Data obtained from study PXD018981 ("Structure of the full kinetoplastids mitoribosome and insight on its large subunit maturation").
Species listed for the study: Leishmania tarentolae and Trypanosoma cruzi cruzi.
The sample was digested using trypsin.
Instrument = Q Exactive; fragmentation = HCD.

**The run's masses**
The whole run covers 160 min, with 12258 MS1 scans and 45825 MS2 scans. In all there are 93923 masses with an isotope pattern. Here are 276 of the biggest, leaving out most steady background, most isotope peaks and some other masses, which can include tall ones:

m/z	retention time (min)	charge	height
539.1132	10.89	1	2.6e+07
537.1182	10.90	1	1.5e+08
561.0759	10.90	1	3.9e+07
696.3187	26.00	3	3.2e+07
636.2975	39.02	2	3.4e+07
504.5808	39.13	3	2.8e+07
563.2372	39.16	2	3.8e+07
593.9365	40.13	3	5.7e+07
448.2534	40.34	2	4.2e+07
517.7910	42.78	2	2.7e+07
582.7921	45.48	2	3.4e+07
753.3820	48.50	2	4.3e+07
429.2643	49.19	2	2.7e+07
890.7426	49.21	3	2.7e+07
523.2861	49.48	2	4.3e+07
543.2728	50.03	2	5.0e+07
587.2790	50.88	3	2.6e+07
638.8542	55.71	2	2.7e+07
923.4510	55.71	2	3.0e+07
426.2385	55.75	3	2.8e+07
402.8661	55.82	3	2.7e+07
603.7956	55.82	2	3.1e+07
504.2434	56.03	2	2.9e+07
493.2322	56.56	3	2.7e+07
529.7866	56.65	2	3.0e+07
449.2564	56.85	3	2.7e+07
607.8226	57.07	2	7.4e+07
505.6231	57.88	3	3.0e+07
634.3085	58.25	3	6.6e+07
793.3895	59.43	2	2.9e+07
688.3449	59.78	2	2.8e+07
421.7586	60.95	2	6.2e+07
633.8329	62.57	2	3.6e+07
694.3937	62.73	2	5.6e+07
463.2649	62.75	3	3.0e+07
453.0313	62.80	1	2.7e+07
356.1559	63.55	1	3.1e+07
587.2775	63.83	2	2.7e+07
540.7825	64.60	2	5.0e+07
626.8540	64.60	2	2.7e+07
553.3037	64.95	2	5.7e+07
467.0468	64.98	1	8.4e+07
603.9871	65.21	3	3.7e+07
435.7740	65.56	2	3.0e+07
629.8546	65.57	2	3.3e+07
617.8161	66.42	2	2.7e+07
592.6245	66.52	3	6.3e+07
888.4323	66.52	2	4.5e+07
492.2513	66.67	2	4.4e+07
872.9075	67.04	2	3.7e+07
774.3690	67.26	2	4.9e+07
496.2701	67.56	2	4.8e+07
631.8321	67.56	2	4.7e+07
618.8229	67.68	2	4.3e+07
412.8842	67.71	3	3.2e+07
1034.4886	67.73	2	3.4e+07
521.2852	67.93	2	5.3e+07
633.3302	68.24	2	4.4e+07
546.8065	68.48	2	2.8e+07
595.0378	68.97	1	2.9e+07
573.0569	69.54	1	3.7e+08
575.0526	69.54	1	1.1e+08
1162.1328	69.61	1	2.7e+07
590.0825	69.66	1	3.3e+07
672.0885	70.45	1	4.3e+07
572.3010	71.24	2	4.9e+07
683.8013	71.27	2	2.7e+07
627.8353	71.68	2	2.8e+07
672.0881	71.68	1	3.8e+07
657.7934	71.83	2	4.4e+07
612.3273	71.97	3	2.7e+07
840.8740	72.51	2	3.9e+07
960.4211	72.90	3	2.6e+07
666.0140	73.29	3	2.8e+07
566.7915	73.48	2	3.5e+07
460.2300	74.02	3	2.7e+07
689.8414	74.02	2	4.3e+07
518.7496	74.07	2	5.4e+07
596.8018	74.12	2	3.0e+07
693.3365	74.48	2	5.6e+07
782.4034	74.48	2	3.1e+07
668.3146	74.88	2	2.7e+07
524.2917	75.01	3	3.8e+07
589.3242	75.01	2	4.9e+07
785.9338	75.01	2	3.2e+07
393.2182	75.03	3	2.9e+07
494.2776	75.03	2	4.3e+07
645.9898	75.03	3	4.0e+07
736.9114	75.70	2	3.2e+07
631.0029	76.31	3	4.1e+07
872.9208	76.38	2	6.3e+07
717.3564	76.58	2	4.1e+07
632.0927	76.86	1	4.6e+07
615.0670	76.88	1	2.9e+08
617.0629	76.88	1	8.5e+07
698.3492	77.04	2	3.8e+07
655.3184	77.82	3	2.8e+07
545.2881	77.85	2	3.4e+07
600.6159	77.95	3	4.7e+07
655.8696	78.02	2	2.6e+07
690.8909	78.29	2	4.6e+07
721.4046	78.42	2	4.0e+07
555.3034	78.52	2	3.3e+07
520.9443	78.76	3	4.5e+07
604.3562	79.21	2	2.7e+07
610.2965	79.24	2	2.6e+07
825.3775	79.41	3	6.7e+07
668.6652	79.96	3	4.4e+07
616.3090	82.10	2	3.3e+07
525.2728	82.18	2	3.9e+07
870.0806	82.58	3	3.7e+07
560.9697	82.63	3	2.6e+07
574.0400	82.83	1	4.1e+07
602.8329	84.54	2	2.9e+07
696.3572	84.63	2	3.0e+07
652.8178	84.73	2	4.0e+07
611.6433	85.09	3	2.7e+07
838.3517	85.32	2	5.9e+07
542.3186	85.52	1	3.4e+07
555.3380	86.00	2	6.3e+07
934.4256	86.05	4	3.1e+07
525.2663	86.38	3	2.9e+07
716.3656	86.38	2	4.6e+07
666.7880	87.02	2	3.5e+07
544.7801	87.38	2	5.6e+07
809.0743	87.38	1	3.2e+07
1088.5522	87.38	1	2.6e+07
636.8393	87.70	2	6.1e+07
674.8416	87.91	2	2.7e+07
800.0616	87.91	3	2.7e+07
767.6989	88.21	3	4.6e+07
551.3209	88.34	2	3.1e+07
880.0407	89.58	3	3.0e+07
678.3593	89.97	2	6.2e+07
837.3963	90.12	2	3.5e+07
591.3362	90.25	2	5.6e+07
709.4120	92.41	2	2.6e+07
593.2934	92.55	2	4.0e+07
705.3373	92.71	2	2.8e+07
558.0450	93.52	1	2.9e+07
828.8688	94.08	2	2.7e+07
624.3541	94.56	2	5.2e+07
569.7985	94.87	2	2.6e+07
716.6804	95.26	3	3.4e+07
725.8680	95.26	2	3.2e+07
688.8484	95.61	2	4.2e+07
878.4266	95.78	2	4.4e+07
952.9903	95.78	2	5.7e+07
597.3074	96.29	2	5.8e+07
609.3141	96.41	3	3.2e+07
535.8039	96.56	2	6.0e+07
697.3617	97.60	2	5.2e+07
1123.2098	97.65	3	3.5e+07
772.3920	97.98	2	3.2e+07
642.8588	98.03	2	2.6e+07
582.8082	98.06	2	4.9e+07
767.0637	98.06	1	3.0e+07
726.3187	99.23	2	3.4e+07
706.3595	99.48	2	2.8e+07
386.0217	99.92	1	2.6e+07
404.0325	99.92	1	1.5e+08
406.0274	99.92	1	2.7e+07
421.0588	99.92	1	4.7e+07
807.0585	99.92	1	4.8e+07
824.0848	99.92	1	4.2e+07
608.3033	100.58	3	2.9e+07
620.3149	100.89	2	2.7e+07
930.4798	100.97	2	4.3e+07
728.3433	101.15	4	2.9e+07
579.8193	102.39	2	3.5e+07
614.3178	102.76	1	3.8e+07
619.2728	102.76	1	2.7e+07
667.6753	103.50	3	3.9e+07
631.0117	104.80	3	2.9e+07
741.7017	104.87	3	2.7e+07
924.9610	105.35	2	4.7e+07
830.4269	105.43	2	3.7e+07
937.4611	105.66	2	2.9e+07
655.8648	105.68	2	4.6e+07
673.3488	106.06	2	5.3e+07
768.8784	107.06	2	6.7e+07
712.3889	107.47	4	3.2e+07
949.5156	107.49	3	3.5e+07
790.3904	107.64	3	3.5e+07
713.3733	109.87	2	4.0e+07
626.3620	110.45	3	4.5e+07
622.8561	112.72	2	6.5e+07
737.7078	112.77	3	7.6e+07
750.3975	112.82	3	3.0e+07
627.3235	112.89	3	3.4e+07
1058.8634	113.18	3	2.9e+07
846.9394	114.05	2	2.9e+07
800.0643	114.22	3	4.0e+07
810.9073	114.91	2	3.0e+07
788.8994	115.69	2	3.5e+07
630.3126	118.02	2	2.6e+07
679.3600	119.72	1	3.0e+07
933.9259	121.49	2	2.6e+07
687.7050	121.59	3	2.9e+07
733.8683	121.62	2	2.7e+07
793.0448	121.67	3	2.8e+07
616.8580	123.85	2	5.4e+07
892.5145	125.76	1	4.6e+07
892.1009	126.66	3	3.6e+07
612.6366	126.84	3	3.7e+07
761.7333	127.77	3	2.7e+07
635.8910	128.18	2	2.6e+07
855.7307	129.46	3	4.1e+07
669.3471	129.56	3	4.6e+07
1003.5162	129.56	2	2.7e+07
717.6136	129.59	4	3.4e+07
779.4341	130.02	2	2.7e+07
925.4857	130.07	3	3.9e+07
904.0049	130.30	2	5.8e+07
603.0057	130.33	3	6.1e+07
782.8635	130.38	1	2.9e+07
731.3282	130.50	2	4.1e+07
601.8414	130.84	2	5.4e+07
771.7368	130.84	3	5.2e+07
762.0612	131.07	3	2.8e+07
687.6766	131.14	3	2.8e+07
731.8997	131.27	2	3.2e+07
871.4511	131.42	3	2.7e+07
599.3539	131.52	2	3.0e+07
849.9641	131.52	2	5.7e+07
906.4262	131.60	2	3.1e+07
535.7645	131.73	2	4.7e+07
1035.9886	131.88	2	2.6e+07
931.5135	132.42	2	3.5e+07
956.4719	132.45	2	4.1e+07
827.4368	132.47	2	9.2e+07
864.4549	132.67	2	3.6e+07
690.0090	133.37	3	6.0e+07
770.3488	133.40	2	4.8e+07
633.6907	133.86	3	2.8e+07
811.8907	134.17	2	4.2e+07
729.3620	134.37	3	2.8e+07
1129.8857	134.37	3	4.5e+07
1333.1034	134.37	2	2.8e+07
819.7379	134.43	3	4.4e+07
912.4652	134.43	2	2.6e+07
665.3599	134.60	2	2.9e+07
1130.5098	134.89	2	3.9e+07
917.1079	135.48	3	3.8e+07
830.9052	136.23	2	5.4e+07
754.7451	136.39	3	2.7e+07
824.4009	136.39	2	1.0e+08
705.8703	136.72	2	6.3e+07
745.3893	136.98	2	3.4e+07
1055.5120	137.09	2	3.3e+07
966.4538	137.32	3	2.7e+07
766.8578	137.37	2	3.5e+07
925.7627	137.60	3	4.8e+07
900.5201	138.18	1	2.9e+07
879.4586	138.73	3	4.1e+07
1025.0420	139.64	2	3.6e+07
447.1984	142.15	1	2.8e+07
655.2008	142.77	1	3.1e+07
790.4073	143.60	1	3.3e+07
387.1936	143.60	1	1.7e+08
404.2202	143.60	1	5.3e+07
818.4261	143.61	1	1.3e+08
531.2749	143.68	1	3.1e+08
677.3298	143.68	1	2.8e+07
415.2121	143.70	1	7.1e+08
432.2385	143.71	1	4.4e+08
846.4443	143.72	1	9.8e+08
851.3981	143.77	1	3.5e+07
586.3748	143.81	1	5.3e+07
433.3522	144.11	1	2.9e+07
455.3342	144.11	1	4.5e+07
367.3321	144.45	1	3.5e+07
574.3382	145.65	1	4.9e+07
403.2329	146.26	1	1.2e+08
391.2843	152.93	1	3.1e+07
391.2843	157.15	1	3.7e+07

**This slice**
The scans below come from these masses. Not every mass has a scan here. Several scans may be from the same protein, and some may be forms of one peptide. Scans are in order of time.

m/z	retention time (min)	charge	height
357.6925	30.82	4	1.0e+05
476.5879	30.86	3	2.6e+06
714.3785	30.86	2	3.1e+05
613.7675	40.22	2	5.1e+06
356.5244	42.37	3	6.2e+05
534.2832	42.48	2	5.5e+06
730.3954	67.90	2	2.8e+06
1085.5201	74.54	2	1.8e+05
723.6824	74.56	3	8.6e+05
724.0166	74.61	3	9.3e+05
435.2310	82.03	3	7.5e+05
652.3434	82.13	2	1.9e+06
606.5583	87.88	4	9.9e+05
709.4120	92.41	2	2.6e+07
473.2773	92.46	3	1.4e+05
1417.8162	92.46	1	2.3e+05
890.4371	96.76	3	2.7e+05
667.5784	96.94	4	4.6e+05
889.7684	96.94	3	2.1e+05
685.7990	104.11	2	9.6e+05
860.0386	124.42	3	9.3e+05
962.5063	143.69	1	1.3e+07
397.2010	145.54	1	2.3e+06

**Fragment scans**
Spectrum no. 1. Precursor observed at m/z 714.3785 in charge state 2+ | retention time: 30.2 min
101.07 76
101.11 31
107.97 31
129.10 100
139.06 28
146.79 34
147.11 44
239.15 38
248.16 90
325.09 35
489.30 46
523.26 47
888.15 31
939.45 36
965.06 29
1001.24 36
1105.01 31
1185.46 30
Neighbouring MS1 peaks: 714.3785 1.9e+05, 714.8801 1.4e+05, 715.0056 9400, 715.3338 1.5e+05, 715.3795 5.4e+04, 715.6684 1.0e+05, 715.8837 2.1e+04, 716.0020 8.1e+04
Suggested sequence: KQEHSTLDLQTK
Estimated probability: 0.90
Explained peaks: [(101.07, "Q immonium"), (101.11, "a1"), (129.10, "y1-H2O"), (147.11, "y1"), (239.15, "b2-H2O"), (248.16, "y2"), (489.30, "y4"), (523.26, "b4"), (939.45, "b8")]

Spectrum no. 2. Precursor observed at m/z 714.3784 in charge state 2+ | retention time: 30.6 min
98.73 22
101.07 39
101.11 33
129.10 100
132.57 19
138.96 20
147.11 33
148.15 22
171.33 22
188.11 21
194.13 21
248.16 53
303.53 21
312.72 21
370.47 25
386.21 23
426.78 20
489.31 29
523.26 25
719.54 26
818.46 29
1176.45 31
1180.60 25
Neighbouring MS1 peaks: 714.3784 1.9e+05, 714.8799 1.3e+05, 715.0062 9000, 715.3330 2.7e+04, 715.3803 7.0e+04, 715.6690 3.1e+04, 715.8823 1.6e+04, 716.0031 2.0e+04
The same precursor as scan 1 and at about the same time. Shared peaks include scan 1's b4, y1, y2 and y4.
Suggested sequence: KQEHSTLDLQTK
Estimated probability: 0.99
Explained peaks: [(101.07, "Q immonium"), (101.11, "a1"), (129.10, "y1-H2O"), (147.11, "y1"), (248.16, "y2"), (386.21, "b3"), (489.31, "y4"), (523.26, "b4"), (818.46, "y7"), (1180.60, "b10")]

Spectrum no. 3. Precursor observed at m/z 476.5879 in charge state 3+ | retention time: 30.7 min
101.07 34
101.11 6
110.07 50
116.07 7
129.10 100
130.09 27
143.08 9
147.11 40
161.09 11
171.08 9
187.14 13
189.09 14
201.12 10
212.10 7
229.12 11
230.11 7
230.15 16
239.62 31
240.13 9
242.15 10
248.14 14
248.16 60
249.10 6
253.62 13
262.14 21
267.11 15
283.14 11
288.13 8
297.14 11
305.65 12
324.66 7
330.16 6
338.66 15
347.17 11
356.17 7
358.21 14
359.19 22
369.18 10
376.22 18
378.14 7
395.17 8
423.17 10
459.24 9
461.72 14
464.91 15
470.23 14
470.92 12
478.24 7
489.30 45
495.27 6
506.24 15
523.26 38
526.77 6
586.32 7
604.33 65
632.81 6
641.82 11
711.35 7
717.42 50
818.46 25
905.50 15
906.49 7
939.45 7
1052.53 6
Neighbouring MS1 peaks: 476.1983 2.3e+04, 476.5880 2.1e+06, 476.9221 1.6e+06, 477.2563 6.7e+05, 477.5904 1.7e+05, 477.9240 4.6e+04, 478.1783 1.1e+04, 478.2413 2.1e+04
Same neutral mass as scan 2, in a different charge state and at about the same time. Shared peaks include that scan's b4, y1, y2, y4 and y7.
Suggested sequence: KQEHSTLDLQTK
Estimated probability: 0.99
Explained peaks: [(101.07, "Q immonium"), (101.11, "a1"), (110.07, "H immonium"), (116.07, "y2-NH3++"), (129.10, "y1-H2O"), (130.09, "y1-NH3"), (147.11, "y1"), (161.09, "int(ST-CO)"), (171.08, "int(ST-H2O)"), (189.09, "int(ST)"), (201.12, "int(LD-CO)"), (212.10, "int(QT-H2O)"), (229.12, "int(LD)"), (230.11, "int(QT)"), (230.15, "y2-H2O"), (240.13, "b2-NH3"), (242.15, "int(LQ)"), (248.16, "y2"), (249.10, "int(EH-H2O)"), (253.62, "b4-NH3++"), (262.14, "b4++"), (267.11, "int(EH)"), (297.14, "b5-NH3++"), (305.65, "b5++"), (330.16, "int(TLD)"), (347.17, "b6-H2O++"), (356.17, "b6++"), (358.21, "a3"), (359.19, "y3-NH3"), (369.18, "b3-NH3"), (376.22, "y3"), (395.17, "int(QEH)"), (461.72, "b8-NH3++"), (470.23, "b8++"), (470.92, "precursor-NH3+++"), (489.30, "y4"), (495.27, "a4"), (506.24, "b4-NH3"), (523.26, "b4"), (526.77, "b9++"), (586.32, "y5-H2O"), (604.33, "y5"), (632.81, "b11-NH3++"), (641.82, "y11-NH3++"), (711.35, "b6"), (717.42, "y6"), (818.46, "y7"), (905.50, "y8"), (939.45, "b8"), (1052.53, "b9")]

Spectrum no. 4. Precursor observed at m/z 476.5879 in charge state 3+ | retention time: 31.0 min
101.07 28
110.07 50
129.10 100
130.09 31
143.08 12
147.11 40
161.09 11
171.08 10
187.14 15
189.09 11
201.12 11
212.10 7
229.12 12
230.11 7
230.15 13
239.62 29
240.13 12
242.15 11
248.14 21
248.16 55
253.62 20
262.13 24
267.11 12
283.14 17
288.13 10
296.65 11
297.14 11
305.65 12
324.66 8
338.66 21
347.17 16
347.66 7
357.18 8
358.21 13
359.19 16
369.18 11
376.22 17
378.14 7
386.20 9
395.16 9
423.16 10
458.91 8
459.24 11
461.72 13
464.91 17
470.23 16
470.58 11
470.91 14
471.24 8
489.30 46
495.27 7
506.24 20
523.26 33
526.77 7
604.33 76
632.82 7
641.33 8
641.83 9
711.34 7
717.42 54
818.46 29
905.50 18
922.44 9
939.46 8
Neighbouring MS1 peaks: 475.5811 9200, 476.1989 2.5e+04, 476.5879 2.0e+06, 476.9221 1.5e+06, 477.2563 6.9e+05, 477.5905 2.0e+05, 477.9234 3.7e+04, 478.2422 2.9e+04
Same precursor as scan 3 and at about the same time. The peaks in common include that scan's y1, y2, y3, y4, y5, y6, y7 and y8.
Suggested sequence: KQEHSTLDLQTK
Estimated probability: 0.99
Explained peaks: [(101.07, "Q immonium"), (110.07, "H immonium"), (129.10, "y1-H2O"), (130.09, "y1-NH3"), (147.11, "y1"), (161.09, "int(ST-CO)"), (171.08, "int(ST-H2O)"), (189.09, "int(ST)"), (201.12, "int(LD-CO)"), (212.10, "int(QT-H2O)"), (229.12, "int(LD)"), (230.11, "int(QT)"), (230.15, "y2-H2O"), (240.13, "b2-NH3"), (242.15, "int(LQ)"), (248.16, "y2"), (253.62, "b4-NH3++"), (262.13, "b4++"), (267.11, "int(EH)"), (296.65, "b5-H2O++"), (297.14, "b5-NH3++"), (305.65, "b5++"), (347.17, "b6-H2O++"), (347.66, "b6-NH3++"), (357.18, "int(DLQ)"), (358.21, "a3"), (359.19, "y3-NH3"), (369.18, "b3-NH3"), (376.22, "y3"), (386.20, "b3"), (461.72, "b8-NH3++"), (470.23, "b8++"), (470.58, "precursor-H2O+++"), (470.91, "precursor-NH3+++"), (489.30, "y4"), (495.27, "a4"), (506.24, "b4-NH3"), (523.26, "b4"), (526.77, "b9++"), (604.33, "y5"), (632.82, "b11-NH3++"), (641.33, "b11++"), (641.83, "y11-NH3++"), (711.34, "b6"), (717.42, "y6"), (818.46, "y7"), (905.50, "y8"), (922.44, "b8-NH3"), (939.46, "b8")]

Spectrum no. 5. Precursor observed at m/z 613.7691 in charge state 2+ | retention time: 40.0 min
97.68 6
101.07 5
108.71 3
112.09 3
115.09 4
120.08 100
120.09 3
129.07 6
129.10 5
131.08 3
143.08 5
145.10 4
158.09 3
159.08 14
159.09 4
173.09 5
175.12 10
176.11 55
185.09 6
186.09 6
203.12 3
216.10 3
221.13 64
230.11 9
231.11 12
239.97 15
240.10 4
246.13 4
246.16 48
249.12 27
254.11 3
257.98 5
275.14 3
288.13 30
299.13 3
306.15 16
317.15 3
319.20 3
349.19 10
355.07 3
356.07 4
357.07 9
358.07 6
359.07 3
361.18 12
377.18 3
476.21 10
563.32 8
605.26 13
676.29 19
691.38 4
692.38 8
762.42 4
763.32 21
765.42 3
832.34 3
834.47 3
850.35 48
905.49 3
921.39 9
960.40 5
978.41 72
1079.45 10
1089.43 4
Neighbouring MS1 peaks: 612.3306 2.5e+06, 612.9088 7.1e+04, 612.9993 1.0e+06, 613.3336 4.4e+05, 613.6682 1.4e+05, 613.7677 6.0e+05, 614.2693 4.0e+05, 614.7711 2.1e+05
Suggested sequence: FTGASSAEDDAR
Estimated probability: 0.99
Explained peaks: [(101.07, "int(GA-CO)"), (112.09, "R-NH3 immonium"), (120.08, "F immonium"), (129.07, "int(GA)"), (131.08, "int(TG-CO)"), (158.09, "y1-NH3"), (159.08, "int(TG)"), (175.12, "y1"), (216.10, "int(GAS)"), (221.13, "a2"), (230.11, "int(TGA)"), (231.11, "b2-H2O"), (246.16, "y2"), (249.12, "b2"), (288.13, "b3-H2O"), (306.15, "b3"), (317.15, "int(TGAS)"), (349.19, "a4"), (361.18, "y3"), (377.18, "b4"), (476.21, "y4"), (605.26, "y5"), (676.29, "y6"), (763.32, "y7"), (832.34, "y8-H2O"), (850.35, "y8"), (921.39, "y9"), (960.40, "y10-H2O"), (978.41, "y10"), (1079.45, "y11")]
Likely interfering peptide: RKQQTSTTAAAGAPFTAK (3+), giving y3 319.20, y5 563.32, y7 691.38, y8 762.42

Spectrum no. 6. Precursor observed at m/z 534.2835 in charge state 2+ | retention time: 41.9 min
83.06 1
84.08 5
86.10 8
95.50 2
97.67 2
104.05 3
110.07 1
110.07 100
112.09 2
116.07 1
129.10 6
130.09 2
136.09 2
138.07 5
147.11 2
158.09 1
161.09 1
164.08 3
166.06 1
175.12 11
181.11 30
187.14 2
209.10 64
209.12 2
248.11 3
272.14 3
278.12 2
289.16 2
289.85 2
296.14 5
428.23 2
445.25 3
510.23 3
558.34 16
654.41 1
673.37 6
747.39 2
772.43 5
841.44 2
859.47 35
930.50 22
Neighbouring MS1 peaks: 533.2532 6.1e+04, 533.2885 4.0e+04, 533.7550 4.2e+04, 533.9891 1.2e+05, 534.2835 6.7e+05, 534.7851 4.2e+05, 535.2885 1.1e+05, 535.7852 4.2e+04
Suggested sequence: HASVDIGVNR
Estimated probability: 0.99
Explained peaks: [(86.10, "L/I immonium"), (110.07, "H immonium"), (112.09, "R-NH3 immonium"), (158.09, "y1-NH3"), (175.12, "y1"), (181.11, "a2"), (209.10, "b2"), (272.14, "y2-NH3"), (278.12, "b3-H2O"), (289.16, "y2"), (296.14, "b3"), (428.23, "y4-NH3"), (445.25, "y4"), (510.23, "b5"), (558.34, "y5"), (673.37, "y6"), (772.43, "y7"), (859.47, "y8"), (930.50, "y9")]

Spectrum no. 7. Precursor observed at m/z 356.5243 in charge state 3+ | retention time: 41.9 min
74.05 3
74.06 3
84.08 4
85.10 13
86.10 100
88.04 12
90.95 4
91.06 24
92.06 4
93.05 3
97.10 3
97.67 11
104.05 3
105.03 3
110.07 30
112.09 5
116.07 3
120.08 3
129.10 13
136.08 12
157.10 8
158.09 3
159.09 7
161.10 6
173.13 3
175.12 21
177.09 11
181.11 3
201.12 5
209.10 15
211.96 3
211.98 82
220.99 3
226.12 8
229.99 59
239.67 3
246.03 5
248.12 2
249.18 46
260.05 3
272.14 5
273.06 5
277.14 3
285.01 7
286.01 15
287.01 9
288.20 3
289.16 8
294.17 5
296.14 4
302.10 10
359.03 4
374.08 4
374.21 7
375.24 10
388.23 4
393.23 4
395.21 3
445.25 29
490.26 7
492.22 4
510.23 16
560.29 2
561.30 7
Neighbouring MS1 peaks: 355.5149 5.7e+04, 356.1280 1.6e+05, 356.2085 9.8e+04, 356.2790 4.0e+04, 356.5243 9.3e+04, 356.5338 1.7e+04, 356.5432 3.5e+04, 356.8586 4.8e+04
Same neutral mass as scan 6, at another charge and at about the same time. Recurring here: that scan's b2, b3, b5, y1, y2 and y4.
Suggested sequence: HASVDIGVNR
Estimated probability: 0.99
Explained peaks: [(86.10, "L/I immonium"), (88.04, "D immonium"), (110.07, "H immonium"), (112.09, "R-NH3 immonium"), (158.09, "y1-NH3"), (175.12, "y1"), (181.11, "a2"), (209.10, "b2"), (272.14, "y2-NH3"), (289.16, "y2"), (296.14, "b3"), (388.23, "y3"), (395.21, "b4"), (445.25, "y4"), (492.22, "b5-H2O"), (510.23, "b5")]

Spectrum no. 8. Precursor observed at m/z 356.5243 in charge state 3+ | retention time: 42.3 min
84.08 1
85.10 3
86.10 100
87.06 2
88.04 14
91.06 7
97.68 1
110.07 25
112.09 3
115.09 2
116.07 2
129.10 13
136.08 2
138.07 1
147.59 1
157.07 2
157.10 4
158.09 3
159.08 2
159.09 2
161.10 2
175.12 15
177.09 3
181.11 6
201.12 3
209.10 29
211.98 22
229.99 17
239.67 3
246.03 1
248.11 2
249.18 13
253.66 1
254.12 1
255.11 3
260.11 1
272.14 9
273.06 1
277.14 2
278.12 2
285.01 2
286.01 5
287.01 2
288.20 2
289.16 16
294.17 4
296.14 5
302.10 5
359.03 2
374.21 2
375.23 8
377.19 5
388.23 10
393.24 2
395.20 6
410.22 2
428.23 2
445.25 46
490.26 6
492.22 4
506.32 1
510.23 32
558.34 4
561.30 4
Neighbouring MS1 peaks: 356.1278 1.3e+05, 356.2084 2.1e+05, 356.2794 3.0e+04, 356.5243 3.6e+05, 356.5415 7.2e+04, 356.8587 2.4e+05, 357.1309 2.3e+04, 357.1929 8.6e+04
Same precursor as scan 7 and at about the same time. The peaks in common include scan 7's b2, b3, b4, b5, y1, y2, y3 and y4.
Suggested sequence: HASVDIGVNR
Estimated probability: 0.99
Explained peaks: [(86.10, "L/I immonium"), (87.06, "N immonium"), (88.04, "D immonium"), (110.07, "H immonium"), (112.09, "R-NH3 immonium"), (129.10, "int(GV-CO)"), (157.10, "int(GV)"), (158.09, "y1-NH3"), (159.08, "int(AS)"), (175.12, "y1"), (181.11, "a2"), (209.10, "b2"), (272.14, "y2-NH3"), (278.12, "b3-H2O"), (289.16, "y2"), (296.14, "b3"), (377.19, "b4-H2O"), (388.23, "y3"), (395.20, "b4"), (428.23, "y4-NH3"), (445.25, "y4"), (492.22, "b5-H2O"), (510.23, "b5"), (558.34, "y5")]

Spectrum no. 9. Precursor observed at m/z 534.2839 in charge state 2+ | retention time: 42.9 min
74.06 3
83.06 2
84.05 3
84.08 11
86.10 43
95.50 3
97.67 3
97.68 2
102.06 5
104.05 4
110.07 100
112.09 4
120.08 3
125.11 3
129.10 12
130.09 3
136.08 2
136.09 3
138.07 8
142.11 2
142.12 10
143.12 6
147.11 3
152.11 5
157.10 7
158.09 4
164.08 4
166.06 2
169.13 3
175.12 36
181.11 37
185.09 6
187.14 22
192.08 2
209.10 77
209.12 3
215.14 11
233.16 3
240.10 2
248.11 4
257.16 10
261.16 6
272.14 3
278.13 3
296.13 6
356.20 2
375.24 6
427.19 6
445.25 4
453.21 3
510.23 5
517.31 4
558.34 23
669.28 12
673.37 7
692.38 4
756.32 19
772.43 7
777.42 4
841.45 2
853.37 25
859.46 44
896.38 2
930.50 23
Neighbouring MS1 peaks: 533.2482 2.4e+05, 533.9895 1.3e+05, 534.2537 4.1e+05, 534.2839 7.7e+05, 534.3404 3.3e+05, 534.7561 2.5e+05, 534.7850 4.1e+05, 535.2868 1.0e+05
The same precursor as scan 6. Recurring here: scan 6's b5, y1, y4, y5, y6, y7, y8 and y9.
Suggested sequence: HASVDIGVNR
Estimated probability: 0.99
Explained peaks: [(86.10, "L/I immonium"), (110.07, "H immonium"), (112.09, "R-NH3 immonium"), (129.10, "int(GV-CO)"), (157.10, "int(GV)"), (158.09, "y1-NH3"), (175.12, "y1"), (181.11, "a2"), (209.10, "b2"), (272.14, "y2-NH3"), (278.13, "b3-H2O"), (296.13, "b3"), (445.25, "y4"), (510.23, "b5"), (558.34, "y5"), (673.37, "y6"), (772.43, "y7"), (841.45, "y8-H2O"), (859.46, "y8"), (930.50, "y9")]
Likely interfering peptide: LTPSSEYDR (2+), giving b2 215.14, y3 453.21, y5 669.28, y6 756.32, y7 853.37

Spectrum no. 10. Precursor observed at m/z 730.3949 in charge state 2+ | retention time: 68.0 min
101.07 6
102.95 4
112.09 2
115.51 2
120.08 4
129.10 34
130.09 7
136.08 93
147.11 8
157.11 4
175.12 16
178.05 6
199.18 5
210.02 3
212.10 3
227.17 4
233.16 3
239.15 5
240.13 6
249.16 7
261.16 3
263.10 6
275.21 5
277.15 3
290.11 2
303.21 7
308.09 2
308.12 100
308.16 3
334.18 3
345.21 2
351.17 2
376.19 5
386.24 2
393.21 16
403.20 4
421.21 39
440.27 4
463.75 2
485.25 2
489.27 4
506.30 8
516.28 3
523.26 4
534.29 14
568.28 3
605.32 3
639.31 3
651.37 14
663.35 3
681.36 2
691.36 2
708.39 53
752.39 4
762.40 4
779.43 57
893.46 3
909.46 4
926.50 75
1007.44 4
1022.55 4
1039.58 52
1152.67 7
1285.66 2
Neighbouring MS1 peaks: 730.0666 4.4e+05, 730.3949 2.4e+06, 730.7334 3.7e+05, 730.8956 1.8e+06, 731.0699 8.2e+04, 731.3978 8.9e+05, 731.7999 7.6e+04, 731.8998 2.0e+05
Suggested sequence: SGYILFAGPNHKR
Estimated probability: 0.99
Explained peaks: [(112.09, "R-NH3 immonium"), (120.08, "F immonium"), (136.08, "Y immonium"), (157.11, "y1-H2O"), (175.12, "y1"), (199.18, "int(IL-CO)"), (212.10, "int(PN)"), (227.17, "int(IL)"), (233.16, "int(LF-CO)"), (249.16, "int(YI-CO)"), (261.16, "int(LF)"), (277.15, "int(YI)"), (290.11, "b3-H2O"), (303.21, "y2"), (308.12, "b3"), (334.18, "int(GYI)"), (393.21, "a4"), (403.20, "b4-H2O"), (421.21, "b4"), (440.27, "y3"), (463.75, "y8++"), (506.30, "a5"), (516.28, "b5-H2O"), (534.29, "b5"), (651.37, "y5"), (663.35, "b6-H2O"), (681.36, "b6"), (691.36, "y6-NH3"), (708.39, "y6"), (762.40, "y7-NH3"), (779.43, "y7"), (909.46, "y8-NH3"), (926.50, "y8"), (1022.55, "y9-NH3"), (1039.58, "y9"), (1152.67, "y10"), (1285.66, "b12")]

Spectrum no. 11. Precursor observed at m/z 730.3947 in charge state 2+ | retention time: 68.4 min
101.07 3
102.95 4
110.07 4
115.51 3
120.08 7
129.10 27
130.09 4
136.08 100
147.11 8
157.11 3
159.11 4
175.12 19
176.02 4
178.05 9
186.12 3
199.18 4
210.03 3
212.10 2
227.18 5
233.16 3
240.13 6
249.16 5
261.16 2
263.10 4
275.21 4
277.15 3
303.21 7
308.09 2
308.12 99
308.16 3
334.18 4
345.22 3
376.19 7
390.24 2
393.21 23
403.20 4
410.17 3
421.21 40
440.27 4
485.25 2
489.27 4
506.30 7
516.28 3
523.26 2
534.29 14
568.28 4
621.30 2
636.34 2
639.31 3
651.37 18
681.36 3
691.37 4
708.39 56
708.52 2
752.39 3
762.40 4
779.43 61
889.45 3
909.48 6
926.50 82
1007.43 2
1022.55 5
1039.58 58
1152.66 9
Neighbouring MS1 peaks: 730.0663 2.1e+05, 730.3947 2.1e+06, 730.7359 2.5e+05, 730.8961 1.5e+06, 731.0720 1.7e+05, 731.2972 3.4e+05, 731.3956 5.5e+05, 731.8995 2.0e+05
Same precursor as scan 10 and at about the same time. Recurring here: scan 10's y2, y3, y5, y6, y7, y8, y9 and y10.
Suggested sequence: SGYILFAGPNHKR
Estimated probability: 0.99
Explained peaks: [(110.07, "H immonium"), (120.08, "F immonium"), (136.08, "Y immonium"), (157.11, "y1-H2O"), (175.12, "y1"), (199.18, "int(IL-CO)"), (212.10, "int(PN)"), (227.18, "int(IL)"), (233.16, "int(LF-CO)"), (249.16, "int(YI-CO)"), (261.16, "int(LF)"), (277.15, "int(YI)"), (303.21, "y2"), (308.12, "b3"), (334.18, "int(GYI)"), (390.24, "int(YIL)"), (393.21, "a4"), (403.20, "b4-H2O"), (421.21, "b4"), (440.27, "y3"), (506.30, "a5"), (516.28, "b5-H2O"), (534.29, "b5"), (651.37, "y5"), (681.36, "b6"), (691.37, "y6-NH3"), (708.39, "y6"), (762.40, "y7-NH3"), (779.43, "y7"), (909.48, "y8-NH3"), (926.50, "y8"), (1022.55, "y9-NH3"), (1039.58, "y9"), (1152.66, "y10")]

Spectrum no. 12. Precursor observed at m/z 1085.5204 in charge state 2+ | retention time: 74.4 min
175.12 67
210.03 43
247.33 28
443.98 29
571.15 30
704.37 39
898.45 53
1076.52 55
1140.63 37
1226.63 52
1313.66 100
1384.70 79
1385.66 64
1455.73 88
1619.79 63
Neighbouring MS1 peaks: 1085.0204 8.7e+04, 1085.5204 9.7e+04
Suggested sequence: QSTSFYAASSLQGHSGASQVR with an M+1 precursor
Estimated probability: 0.90
Explained peaks: [(175.12, "y1"), (704.37, "y7"), (898.45, "y9"), (1076.52, "precursor-NH3++"), (1226.63, "y12"), (1313.66, "y13"), (1384.70, "y14"), (1455.73, "y15")]

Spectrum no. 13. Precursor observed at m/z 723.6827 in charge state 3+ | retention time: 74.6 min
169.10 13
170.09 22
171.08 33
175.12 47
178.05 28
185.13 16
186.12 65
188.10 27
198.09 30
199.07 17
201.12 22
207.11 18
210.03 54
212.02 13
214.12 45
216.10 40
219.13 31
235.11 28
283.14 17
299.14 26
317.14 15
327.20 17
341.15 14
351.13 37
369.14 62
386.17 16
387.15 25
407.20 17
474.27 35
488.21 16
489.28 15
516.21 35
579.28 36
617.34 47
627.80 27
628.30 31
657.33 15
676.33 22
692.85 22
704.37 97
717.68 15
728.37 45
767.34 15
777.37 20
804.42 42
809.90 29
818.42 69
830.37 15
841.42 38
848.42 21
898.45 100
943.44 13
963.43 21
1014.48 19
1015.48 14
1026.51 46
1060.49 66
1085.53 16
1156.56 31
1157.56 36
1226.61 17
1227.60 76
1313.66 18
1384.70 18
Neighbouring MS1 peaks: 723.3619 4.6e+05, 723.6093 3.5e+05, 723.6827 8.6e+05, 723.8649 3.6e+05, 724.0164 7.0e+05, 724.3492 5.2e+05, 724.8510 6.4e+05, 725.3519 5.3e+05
Suggested sequence: QSTSFYAASSLQGHSGASQVR
Estimated probability: 0.99
Explained peaks: [(175.12, "y1"), (188.10, "a2"), (198.09, "b2-H2O"), (199.07, "b2-NH3"), (216.10, "b2"), (299.14, "b3-H2O"), (317.14, "b3"), (386.17, "b4-H2O"), (387.15, "b4-NH3"), (489.28, "y4"), (617.34, "y6"), (657.33, "y13++"), (692.85, "y14++"), (704.37, "y7"), (717.68, "precursor-H2O+++"), (728.37, "y15++"), (767.34, "b7-H2O"), (809.90, "y16++"), (841.42, "y8"), (898.45, "y9"), (1026.51, "y10"), (1226.61, "y12"), (1313.66, "y13"), (1384.70, "y14")]

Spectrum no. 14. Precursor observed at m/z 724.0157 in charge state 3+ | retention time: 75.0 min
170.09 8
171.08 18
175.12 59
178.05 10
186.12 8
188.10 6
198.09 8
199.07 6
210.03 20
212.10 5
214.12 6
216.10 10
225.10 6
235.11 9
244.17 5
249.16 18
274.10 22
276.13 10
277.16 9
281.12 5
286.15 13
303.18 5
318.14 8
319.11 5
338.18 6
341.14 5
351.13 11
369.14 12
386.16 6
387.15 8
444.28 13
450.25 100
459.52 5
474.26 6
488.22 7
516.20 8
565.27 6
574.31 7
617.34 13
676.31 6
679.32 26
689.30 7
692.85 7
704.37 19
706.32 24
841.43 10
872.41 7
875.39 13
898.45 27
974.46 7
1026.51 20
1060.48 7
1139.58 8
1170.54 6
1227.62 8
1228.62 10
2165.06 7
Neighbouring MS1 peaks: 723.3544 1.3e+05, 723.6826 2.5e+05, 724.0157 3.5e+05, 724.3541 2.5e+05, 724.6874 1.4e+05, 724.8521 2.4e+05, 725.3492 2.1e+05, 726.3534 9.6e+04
Suggested sequence: QSTSFYAASSLQGHSGASQVR with an M+1 precursor
Estimated probability: 0.90
Explained peaks: [(175.12, "y1"), (188.10, "a2"), (198.09, "b2-H2O"), (199.07, "b2-NH3"), (216.10, "b2"), (386.16, "b4-H2O"), (387.15, "b4-NH3"), (617.34, "y6"), (692.85, "y14++"), (704.37, "y7"), (841.43, "y8"), (875.39, "b18-H2O++"), (898.45, "y9"), (1026.51, "y10"), (1139.58, "y11")]

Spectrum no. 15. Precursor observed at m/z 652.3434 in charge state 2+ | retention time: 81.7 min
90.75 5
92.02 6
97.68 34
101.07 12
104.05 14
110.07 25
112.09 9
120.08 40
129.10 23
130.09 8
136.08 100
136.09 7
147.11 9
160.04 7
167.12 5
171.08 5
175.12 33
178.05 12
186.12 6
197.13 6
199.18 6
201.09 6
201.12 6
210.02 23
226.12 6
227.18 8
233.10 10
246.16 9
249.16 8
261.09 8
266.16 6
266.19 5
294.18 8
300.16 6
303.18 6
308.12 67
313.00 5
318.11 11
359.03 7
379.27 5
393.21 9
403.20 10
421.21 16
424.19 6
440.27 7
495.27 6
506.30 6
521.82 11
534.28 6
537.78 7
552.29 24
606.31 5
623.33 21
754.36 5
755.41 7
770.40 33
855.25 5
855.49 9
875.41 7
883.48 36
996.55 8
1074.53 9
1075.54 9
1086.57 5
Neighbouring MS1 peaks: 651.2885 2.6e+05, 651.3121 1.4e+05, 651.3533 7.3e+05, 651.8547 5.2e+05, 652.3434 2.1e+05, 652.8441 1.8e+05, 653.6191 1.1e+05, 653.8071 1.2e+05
Against scan 11, this peptide measures about 156.10 Da lighter. Shared peaks include scan 11's b3 and b4. Moved by the same mass: scan 11's y2 to 147.11 (y1 here), y5 to 495.27 (y4 here), y6 to 552.29 (y5 here), y7 to 623.33 (y6 here), y8 to 770.40 (y7 here).
Suggested sequence: SGYILFAGPNHK
Estimated probability: 0.99
Explained peaks: [(110.07, "H immonium"), (120.08, "F immonium"), (129.10, "y1-H2O"), (130.09, "y1-NH3"), (136.08, "Y immonium"), (147.11, "y1"), (199.18, "int(IL-CO)"), (226.12, "int(AGP)"), (227.18, "int(IL)"), (266.16, "y2-H2O"), (308.12, "b3"), (393.21, "a4"), (403.20, "b4-H2O"), (421.21, "b4"), (495.27, "y4"), (552.29, "y5"), (606.31, "y6-NH3"), (623.33, "y6"), (770.40, "y7"), (883.48, "y8"), (996.55, "y9")]

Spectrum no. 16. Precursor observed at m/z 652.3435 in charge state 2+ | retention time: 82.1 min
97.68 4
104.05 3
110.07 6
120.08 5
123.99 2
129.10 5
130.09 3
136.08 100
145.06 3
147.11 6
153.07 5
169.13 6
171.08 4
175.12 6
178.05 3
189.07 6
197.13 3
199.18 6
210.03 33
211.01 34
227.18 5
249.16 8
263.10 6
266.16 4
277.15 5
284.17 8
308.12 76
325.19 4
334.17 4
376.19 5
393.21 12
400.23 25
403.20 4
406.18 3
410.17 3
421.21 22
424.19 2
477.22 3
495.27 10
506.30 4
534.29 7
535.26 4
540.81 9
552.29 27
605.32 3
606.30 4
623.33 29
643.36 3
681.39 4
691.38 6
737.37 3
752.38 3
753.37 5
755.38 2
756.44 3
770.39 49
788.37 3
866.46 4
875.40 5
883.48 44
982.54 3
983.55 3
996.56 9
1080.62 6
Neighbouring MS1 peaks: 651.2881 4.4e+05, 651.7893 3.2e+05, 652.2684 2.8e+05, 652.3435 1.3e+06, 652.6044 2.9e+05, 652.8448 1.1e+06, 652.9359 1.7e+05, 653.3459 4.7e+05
The same precursor as scan 15 and at about the same time. The peaks in common include scan 15's b4, y1, y4, y5, y6, y7, y8 and y9.
Suggested sequence: SGYILFAGPNHK
Estimated probability: 0.99
Explained peaks: [(110.07, "H immonium"), (120.08, "F immonium"), (129.10, "y1-H2O"), (130.09, "y1-NH3"), (136.08, "Y immonium"), (145.06, "b2"), (147.11, "y1"), (199.18, "int(IL-CO)"), (227.18, "int(IL)"), (249.16, "int(YI-CO)"), (266.16, "y2-H2O"), (277.15, "int(YI)"), (284.17, "y2"), (308.12, "b3"), (334.17, "int(GYI)"), (393.21, "a4"), (403.20, "b4-H2O"), (406.18, "int(GPNH)"), (421.21, "b4"), (495.27, "y4"), (506.30, "a5"), (534.29, "b5"), (535.26, "y5-NH3"), (552.29, "y5"), (606.30, "y6-NH3"), (623.33, "y6"), (753.37, "y7-NH3"), (770.39, "y7"), (883.48, "y8"), (996.56, "y9")]

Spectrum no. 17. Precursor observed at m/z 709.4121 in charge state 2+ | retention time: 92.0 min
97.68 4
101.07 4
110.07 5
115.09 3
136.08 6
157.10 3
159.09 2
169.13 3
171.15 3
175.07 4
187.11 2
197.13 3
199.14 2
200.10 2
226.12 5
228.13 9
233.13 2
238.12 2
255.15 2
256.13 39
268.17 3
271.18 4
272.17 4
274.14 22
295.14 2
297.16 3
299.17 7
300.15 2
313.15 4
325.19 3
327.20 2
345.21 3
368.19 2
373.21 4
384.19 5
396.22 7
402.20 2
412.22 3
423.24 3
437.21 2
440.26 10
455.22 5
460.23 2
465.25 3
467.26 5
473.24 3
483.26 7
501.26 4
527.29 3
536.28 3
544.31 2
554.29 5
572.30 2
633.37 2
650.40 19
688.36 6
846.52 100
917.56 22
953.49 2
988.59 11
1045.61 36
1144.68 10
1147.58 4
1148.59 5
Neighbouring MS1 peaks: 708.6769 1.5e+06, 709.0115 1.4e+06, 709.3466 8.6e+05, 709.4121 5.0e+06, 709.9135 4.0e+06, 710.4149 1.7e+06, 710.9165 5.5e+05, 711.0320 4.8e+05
Suggested sequence: SSVVGAAPVPLPAPR
Estimated probability: 0.99
Explained peaks: [(157.10, "int(VG)"), (169.13, "int(PV-CO)"), (171.15, "int(VV-CO)"), (175.07, "b2"), (187.11, "int(SV)"), (197.13, "int(PV)"), (199.14, "int(VV)"), (200.10, "int(GAA)"), (228.13, "int(VGA)"), (255.15, "y2-NH3"), (256.13, "b3-H2O"), (268.17, "int(APV)"), (272.17, "y2"), (274.14, "b3"), (297.16, "int(GAAP)"), (299.17, "int(VGAA)"), (327.20, "int(VVGA)"), (345.21, "a4"), (373.21, "b4"), (412.22, "b5-H2O"), (423.24, "y4-NH3"), (440.26, "y4"), (483.26, "b6-H2O"), (501.26, "b6"), (544.31, "a7"), (554.29, "b7-H2O"), (572.30, "b7"), (633.37, "y6-NH3"), (650.40, "y6"), (846.52, "y8"), (917.56, "y9"), (988.59, "y10"), (1045.61, "y11"), (1144.68, "y12")]

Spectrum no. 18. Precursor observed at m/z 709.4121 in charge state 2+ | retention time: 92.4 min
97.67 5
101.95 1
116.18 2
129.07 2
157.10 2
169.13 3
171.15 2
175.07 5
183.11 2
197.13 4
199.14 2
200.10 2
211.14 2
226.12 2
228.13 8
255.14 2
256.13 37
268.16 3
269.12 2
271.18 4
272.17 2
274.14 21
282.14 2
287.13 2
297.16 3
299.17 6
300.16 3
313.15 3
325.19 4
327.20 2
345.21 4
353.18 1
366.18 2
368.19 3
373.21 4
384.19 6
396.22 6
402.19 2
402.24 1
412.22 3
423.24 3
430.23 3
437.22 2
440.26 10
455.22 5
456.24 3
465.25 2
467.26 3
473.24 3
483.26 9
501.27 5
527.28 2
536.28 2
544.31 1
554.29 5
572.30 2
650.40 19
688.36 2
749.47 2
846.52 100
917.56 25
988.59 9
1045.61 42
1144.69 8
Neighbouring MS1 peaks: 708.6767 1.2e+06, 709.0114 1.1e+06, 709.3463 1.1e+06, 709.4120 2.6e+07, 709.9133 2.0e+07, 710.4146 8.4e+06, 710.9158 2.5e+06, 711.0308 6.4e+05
Same precursor as scan 17 and at about the same time. The peaks in common include that scan's y2, y4, y6, y8, y9, y10, y11 and y12.
Suggested sequence: SSVVGAAPVPLPAPR
Estimated probability: 0.99
Explained peaks: [(129.07, "int(GA)"), (157.10, "int(VG)"), (169.13, "int(PV-CO)"), (171.15, "int(VV-CO)"), (175.07, "b2"), (197.13, "int(PV)"), (199.14, "int(VV)"), (200.10, "int(GAA)"), (211.14, "int(PL)"), (228.13, "int(VGA)"), (255.14, "y2-NH3"), (256.13, "b3-H2O"), (268.16, "int(APV)"), (272.17, "y2"), (274.14, "b3"), (297.16, "int(GAAP)"), (299.17, "int(VGAA)"), (327.20, "int(VVGA)"), (345.21, "a4"), (373.21, "b4"), (412.22, "b5-H2O"), (423.24, "y4-NH3"), (430.23, "b5"), (440.26, "y4"), (483.26, "b6-H2O"), (501.27, "b6"), (554.29, "b7-H2O"), (572.30, "b7"), (650.40, "y6"), (749.47, "y7"), (846.52, "y8"), (917.56, "y9"), (988.59, "y10"), (1045.61, "y11"), (1144.69, "y12")]

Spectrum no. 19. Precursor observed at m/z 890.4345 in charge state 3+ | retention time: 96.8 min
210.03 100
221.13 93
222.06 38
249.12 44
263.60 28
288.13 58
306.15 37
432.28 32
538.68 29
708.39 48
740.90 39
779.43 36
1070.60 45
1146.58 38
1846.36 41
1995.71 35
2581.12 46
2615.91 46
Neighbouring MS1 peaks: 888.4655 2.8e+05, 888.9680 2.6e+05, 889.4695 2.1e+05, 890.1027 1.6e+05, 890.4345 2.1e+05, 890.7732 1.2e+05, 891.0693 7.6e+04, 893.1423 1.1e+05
Suggested sequence: FTGASSAEDDARSGYILFAGPNHKR with an M+2 precursor
Estimated probability: 0.60
Explained peaks: [(221.13, "a2"), (249.12, "b2"), (288.13, "b3-H2O"), (306.15, "b3"), (708.39, "y6"), (779.43, "y7")]

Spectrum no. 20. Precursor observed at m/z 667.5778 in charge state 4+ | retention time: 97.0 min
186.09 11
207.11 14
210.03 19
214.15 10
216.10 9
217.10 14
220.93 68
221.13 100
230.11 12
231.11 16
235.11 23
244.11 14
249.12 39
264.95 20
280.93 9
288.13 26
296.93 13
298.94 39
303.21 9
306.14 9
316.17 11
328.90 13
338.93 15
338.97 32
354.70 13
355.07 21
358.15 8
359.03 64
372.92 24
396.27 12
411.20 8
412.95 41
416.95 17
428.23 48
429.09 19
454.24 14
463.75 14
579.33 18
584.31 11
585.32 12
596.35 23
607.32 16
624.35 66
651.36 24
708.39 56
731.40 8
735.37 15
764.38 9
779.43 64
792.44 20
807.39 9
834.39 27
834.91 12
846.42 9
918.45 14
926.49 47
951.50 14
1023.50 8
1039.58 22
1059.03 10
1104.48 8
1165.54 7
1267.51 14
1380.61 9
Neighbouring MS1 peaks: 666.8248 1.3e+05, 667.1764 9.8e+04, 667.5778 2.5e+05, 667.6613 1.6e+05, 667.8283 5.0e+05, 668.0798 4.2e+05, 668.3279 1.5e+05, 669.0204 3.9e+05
Compared with scan 10, the neutral mass is about 1207.51 Da heavier. Recurring here: that scan's y2, y5, y6, y7, y8, y8++ and y9.
Suggested sequence: FTGASSAEDDARSGYILFAGPNHKR
Estimated probability: 0.99
Explained peaks: [(216.10, "int(GAS)"), (221.13, "a2"), (230.11, "int(TGA)"), (231.11, "b2-H2O"), (249.12, "b2"), (288.13, "b3-H2O"), (303.21, "y2"), (306.14, "b3"), (354.70, "y6++"), (463.75, "y8++"), (651.36, "y5"), (708.39, "y6"), (735.37, "y20+++"), (764.38, "y21+++"), (779.43, "y7"), (926.49, "y8"), (1023.50, "y18++"), (1039.58, "y9"), (1059.03, "y19++")]

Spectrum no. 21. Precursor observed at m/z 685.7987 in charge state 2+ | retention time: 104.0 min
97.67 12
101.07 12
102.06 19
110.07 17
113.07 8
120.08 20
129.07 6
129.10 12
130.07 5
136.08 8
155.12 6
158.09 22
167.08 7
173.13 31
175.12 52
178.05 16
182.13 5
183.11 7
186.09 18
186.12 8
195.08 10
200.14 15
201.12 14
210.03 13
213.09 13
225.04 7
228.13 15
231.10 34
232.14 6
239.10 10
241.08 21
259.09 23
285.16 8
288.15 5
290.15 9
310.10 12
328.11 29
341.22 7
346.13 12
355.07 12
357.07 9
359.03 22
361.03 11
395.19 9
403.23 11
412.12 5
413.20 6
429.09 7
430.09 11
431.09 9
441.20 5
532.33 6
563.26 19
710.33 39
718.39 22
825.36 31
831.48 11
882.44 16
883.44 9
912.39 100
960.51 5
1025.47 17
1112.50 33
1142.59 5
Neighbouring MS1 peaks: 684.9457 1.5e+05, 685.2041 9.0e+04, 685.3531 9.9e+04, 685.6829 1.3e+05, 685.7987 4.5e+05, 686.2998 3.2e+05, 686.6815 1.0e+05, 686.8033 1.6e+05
Suggested sequence: EESLSDFC(+57.02)LDR
Estimated probability: 0.99
Explained peaks: [(102.06, "a1"), (120.08, "F immonium"), (158.09, "y1-NH3"), (173.13, "int(SL-CO)"), (175.12, "y1"), (183.11, "int(SL-H2O)"), (201.12, "int(SL)"), (231.10, "a2"), (241.08, "b2-H2O"), (259.09, "b2"), (288.15, "int(SLS)"), (290.15, "y2"), (328.11, "b3-H2O"), (346.13, "b3"), (403.23, "y3"), (441.20, "b4-H2O"), (563.26, "y4"), (710.33, "y5"), (825.36, "y6"), (912.39, "y7"), (1025.47, "y8"), (1112.50, "y9")]

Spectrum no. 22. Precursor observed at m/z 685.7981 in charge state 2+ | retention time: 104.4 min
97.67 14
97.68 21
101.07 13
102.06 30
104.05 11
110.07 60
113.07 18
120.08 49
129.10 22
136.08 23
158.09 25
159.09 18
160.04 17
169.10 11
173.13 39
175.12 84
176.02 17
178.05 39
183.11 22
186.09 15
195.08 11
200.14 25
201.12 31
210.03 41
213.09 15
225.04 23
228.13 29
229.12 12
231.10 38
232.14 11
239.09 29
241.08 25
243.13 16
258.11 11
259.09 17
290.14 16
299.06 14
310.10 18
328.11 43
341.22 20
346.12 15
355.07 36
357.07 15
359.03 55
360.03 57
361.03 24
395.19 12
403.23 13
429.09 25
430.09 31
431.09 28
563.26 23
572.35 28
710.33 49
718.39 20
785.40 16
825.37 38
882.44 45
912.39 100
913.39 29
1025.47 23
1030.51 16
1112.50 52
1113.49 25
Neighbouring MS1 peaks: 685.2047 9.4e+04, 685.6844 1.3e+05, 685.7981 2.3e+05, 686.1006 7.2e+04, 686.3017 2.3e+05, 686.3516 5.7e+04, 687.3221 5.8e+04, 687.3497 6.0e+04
The same precursor as scan 21 and at about the same time. Recurring here: scan 21's y2, y3, y4, y5, y6, y7, y8 and y9.
Suggested sequence: EESLSDFC(+57.02)LDR
Estimated probability: 0.99
Explained peaks: [(102.06, "a1"), (120.08, "F immonium"), (158.09, "y1-NH3"), (175.12, "y1"), (231.10, "a2"), (241.08, "b2-H2O"), (259.09, "b2"), (290.14, "y2"), (328.11, "b3-H2O"), (346.12, "b3"), (403.23, "y3"), (563.26, "y4"), (710.33, "y5"), (825.37, "y6"), (912.39, "y7"), (1025.47, "y8"), (1112.50, "y9")]

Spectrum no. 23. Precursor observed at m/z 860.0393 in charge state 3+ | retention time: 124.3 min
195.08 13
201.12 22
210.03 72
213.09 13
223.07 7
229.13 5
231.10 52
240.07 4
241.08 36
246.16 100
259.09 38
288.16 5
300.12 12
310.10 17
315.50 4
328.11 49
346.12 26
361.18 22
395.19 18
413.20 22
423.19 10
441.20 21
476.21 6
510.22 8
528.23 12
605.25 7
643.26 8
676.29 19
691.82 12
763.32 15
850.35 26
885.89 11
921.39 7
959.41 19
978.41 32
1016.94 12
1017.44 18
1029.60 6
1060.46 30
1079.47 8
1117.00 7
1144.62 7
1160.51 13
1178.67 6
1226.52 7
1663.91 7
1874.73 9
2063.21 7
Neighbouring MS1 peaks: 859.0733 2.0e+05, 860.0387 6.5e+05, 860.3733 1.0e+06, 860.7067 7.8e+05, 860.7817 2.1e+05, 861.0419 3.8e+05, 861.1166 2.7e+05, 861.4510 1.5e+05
Against scan 5, this peptide measures about 1351.57 Da heavier. The peaks in common include that scan's y4, y5, y6, y7, y8, y9, y10 and y11.
Suggested sequence: EESLSDFC(+57.02)LDRFTGASSAEDDAR
Estimated probability: 0.99
Explained peaks: [(201.12, "int(SL)"), (229.13, "y2-NH3"), (231.10, "a2"), (241.08, "b2-H2O"), (246.16, "y2"), (259.09, "b2"), (288.16, "int(SLS)"), (328.11, "b3-H2O"), (346.12, "b3"), (361.18, "y3"), (441.20, "b4-H2O"), (476.21, "y4"), (528.23, "b5-H2O"), (605.25, "y5"), (643.26, "b6-H2O"), (676.29, "y6"), (691.82, "y13++"), (763.32, "y7"), (850.35, "y8"), (885.89, "y16++"), (921.39, "y9"), (959.41, "y17++"), (978.41, "y10"), (1016.94, "y18++"), (1017.44, "y18++ iso1"), (1060.46, "y19++"), (1079.47, "y11"), (1117.00, "y20++"), (1160.51, "y21++"), (1226.52, "y12")]

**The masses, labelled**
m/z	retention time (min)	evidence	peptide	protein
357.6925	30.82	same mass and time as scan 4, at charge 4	KQEHSTLDLQTK	tRNA/rRNA methyltransferase SpoU type domain-containing protein (A0A640KZ34)
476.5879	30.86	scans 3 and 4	KQEHSTLDLQTK	tRNA/rRNA methyltransferase SpoU type domain-containing protein (A0A640KZ34)
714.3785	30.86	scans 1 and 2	KQEHSTLDLQTK	tRNA/rRNA methyltransferase SpoU type domain-containing protein (A0A640KZ34)
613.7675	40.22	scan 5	FTGASSAEDDAR	tRNA/rRNA methyltransferase SpoU type domain-containing protein (A0A640KZ34)
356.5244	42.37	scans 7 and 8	HASVDIGVNR	tRNA/rRNA methyltransferase SpoU type domain-containing protein (A0A640KZ34)
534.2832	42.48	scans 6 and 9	HASVDIGVNR	tRNA/rRNA methyltransferase SpoU type domain-containing protein (A0A640KZ34)
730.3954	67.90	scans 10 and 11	SGYILFAGPNHKR	tRNA/rRNA methyltransferase SpoU type domain-containing protein (A0A640KZ34)
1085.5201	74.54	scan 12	QSTSFYAASSLQGHSGASQVR with an M+1 precursor	tRNA/rRNA methyltransferase SpoU type domain-containing protein (A0A640KZ34)
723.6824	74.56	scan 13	QSTSFYAASSLQGHSGASQVR	tRNA/rRNA methyltransferase SpoU type domain-containing protein (A0A640KZ34)
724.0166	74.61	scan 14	QSTSFYAASSLQGHSGASQVR with an M+1 precursor	tRNA/rRNA methyltransferase SpoU type domain-containing protein (A0A640KZ34)
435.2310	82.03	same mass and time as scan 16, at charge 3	SGYILFAGPNHK	tRNA/rRNA methyltransferase SpoU type domain-containing protein (A0A640KZ34)
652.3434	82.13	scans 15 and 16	SGYILFAGPNHK	tRNA/rRNA methyltransferase SpoU type domain-containing protein (A0A640KZ34)
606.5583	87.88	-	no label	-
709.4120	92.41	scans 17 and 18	SSVVGAAPVPLPAPR	tRNA/rRNA methyltransferase SpoU type domain-containing protein (A0A640KZ34)
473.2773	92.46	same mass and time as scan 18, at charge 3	SSVVGAAPVPLPAPR	tRNA/rRNA methyltransferase SpoU type domain-containing protein (A0A640KZ34)
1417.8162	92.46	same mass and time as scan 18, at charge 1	SSVVGAAPVPLPAPR	tRNA/rRNA methyltransferase SpoU type domain-containing protein (A0A640KZ34)
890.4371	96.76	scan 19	FTGASSAEDDARSGYILFAGPNHKR with an M+2 precursor (uncertain)	tRNA/rRNA methyltransferase SpoU type domain-containing protein (A0A640KZ34), if the peptide is right
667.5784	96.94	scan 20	FTGASSAEDDARSGYILFAGPNHKR	tRNA/rRNA methyltransferase SpoU type domain-containing protein (A0A640KZ34)
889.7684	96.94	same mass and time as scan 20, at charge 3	FTGASSAEDDARSGYILFAGPNHKR	tRNA/rRNA methyltransferase SpoU type domain-containing protein (A0A640KZ34)
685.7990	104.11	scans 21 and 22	EESLSDFC(+57.02)LDR	tRNA/rRNA methyltransferase SpoU type domain-containing protein (A0A640KZ34)
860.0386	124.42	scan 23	EESLSDFC(+57.02)LDRFTGASSAEDDAR	tRNA/rRNA methyltransferase SpoU type domain-containing protein (A0A640KZ34)
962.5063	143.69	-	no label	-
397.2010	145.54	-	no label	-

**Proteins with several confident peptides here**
- Scans 1, 2, 3, 4, 5, 6, 7, 8, 9, 10, 11, 12, 13, 14, 15, 16, 17, 18, 20, 21, 22 and 23: 10 peptides of tRNA/rRNA methyltransferase SpoU type domain-containing protein (LtaPh_3529100, A0A640KZ34). These scans cover residues 435-506 and 563-584 of its 695 residues. Scan 19 may belong here too.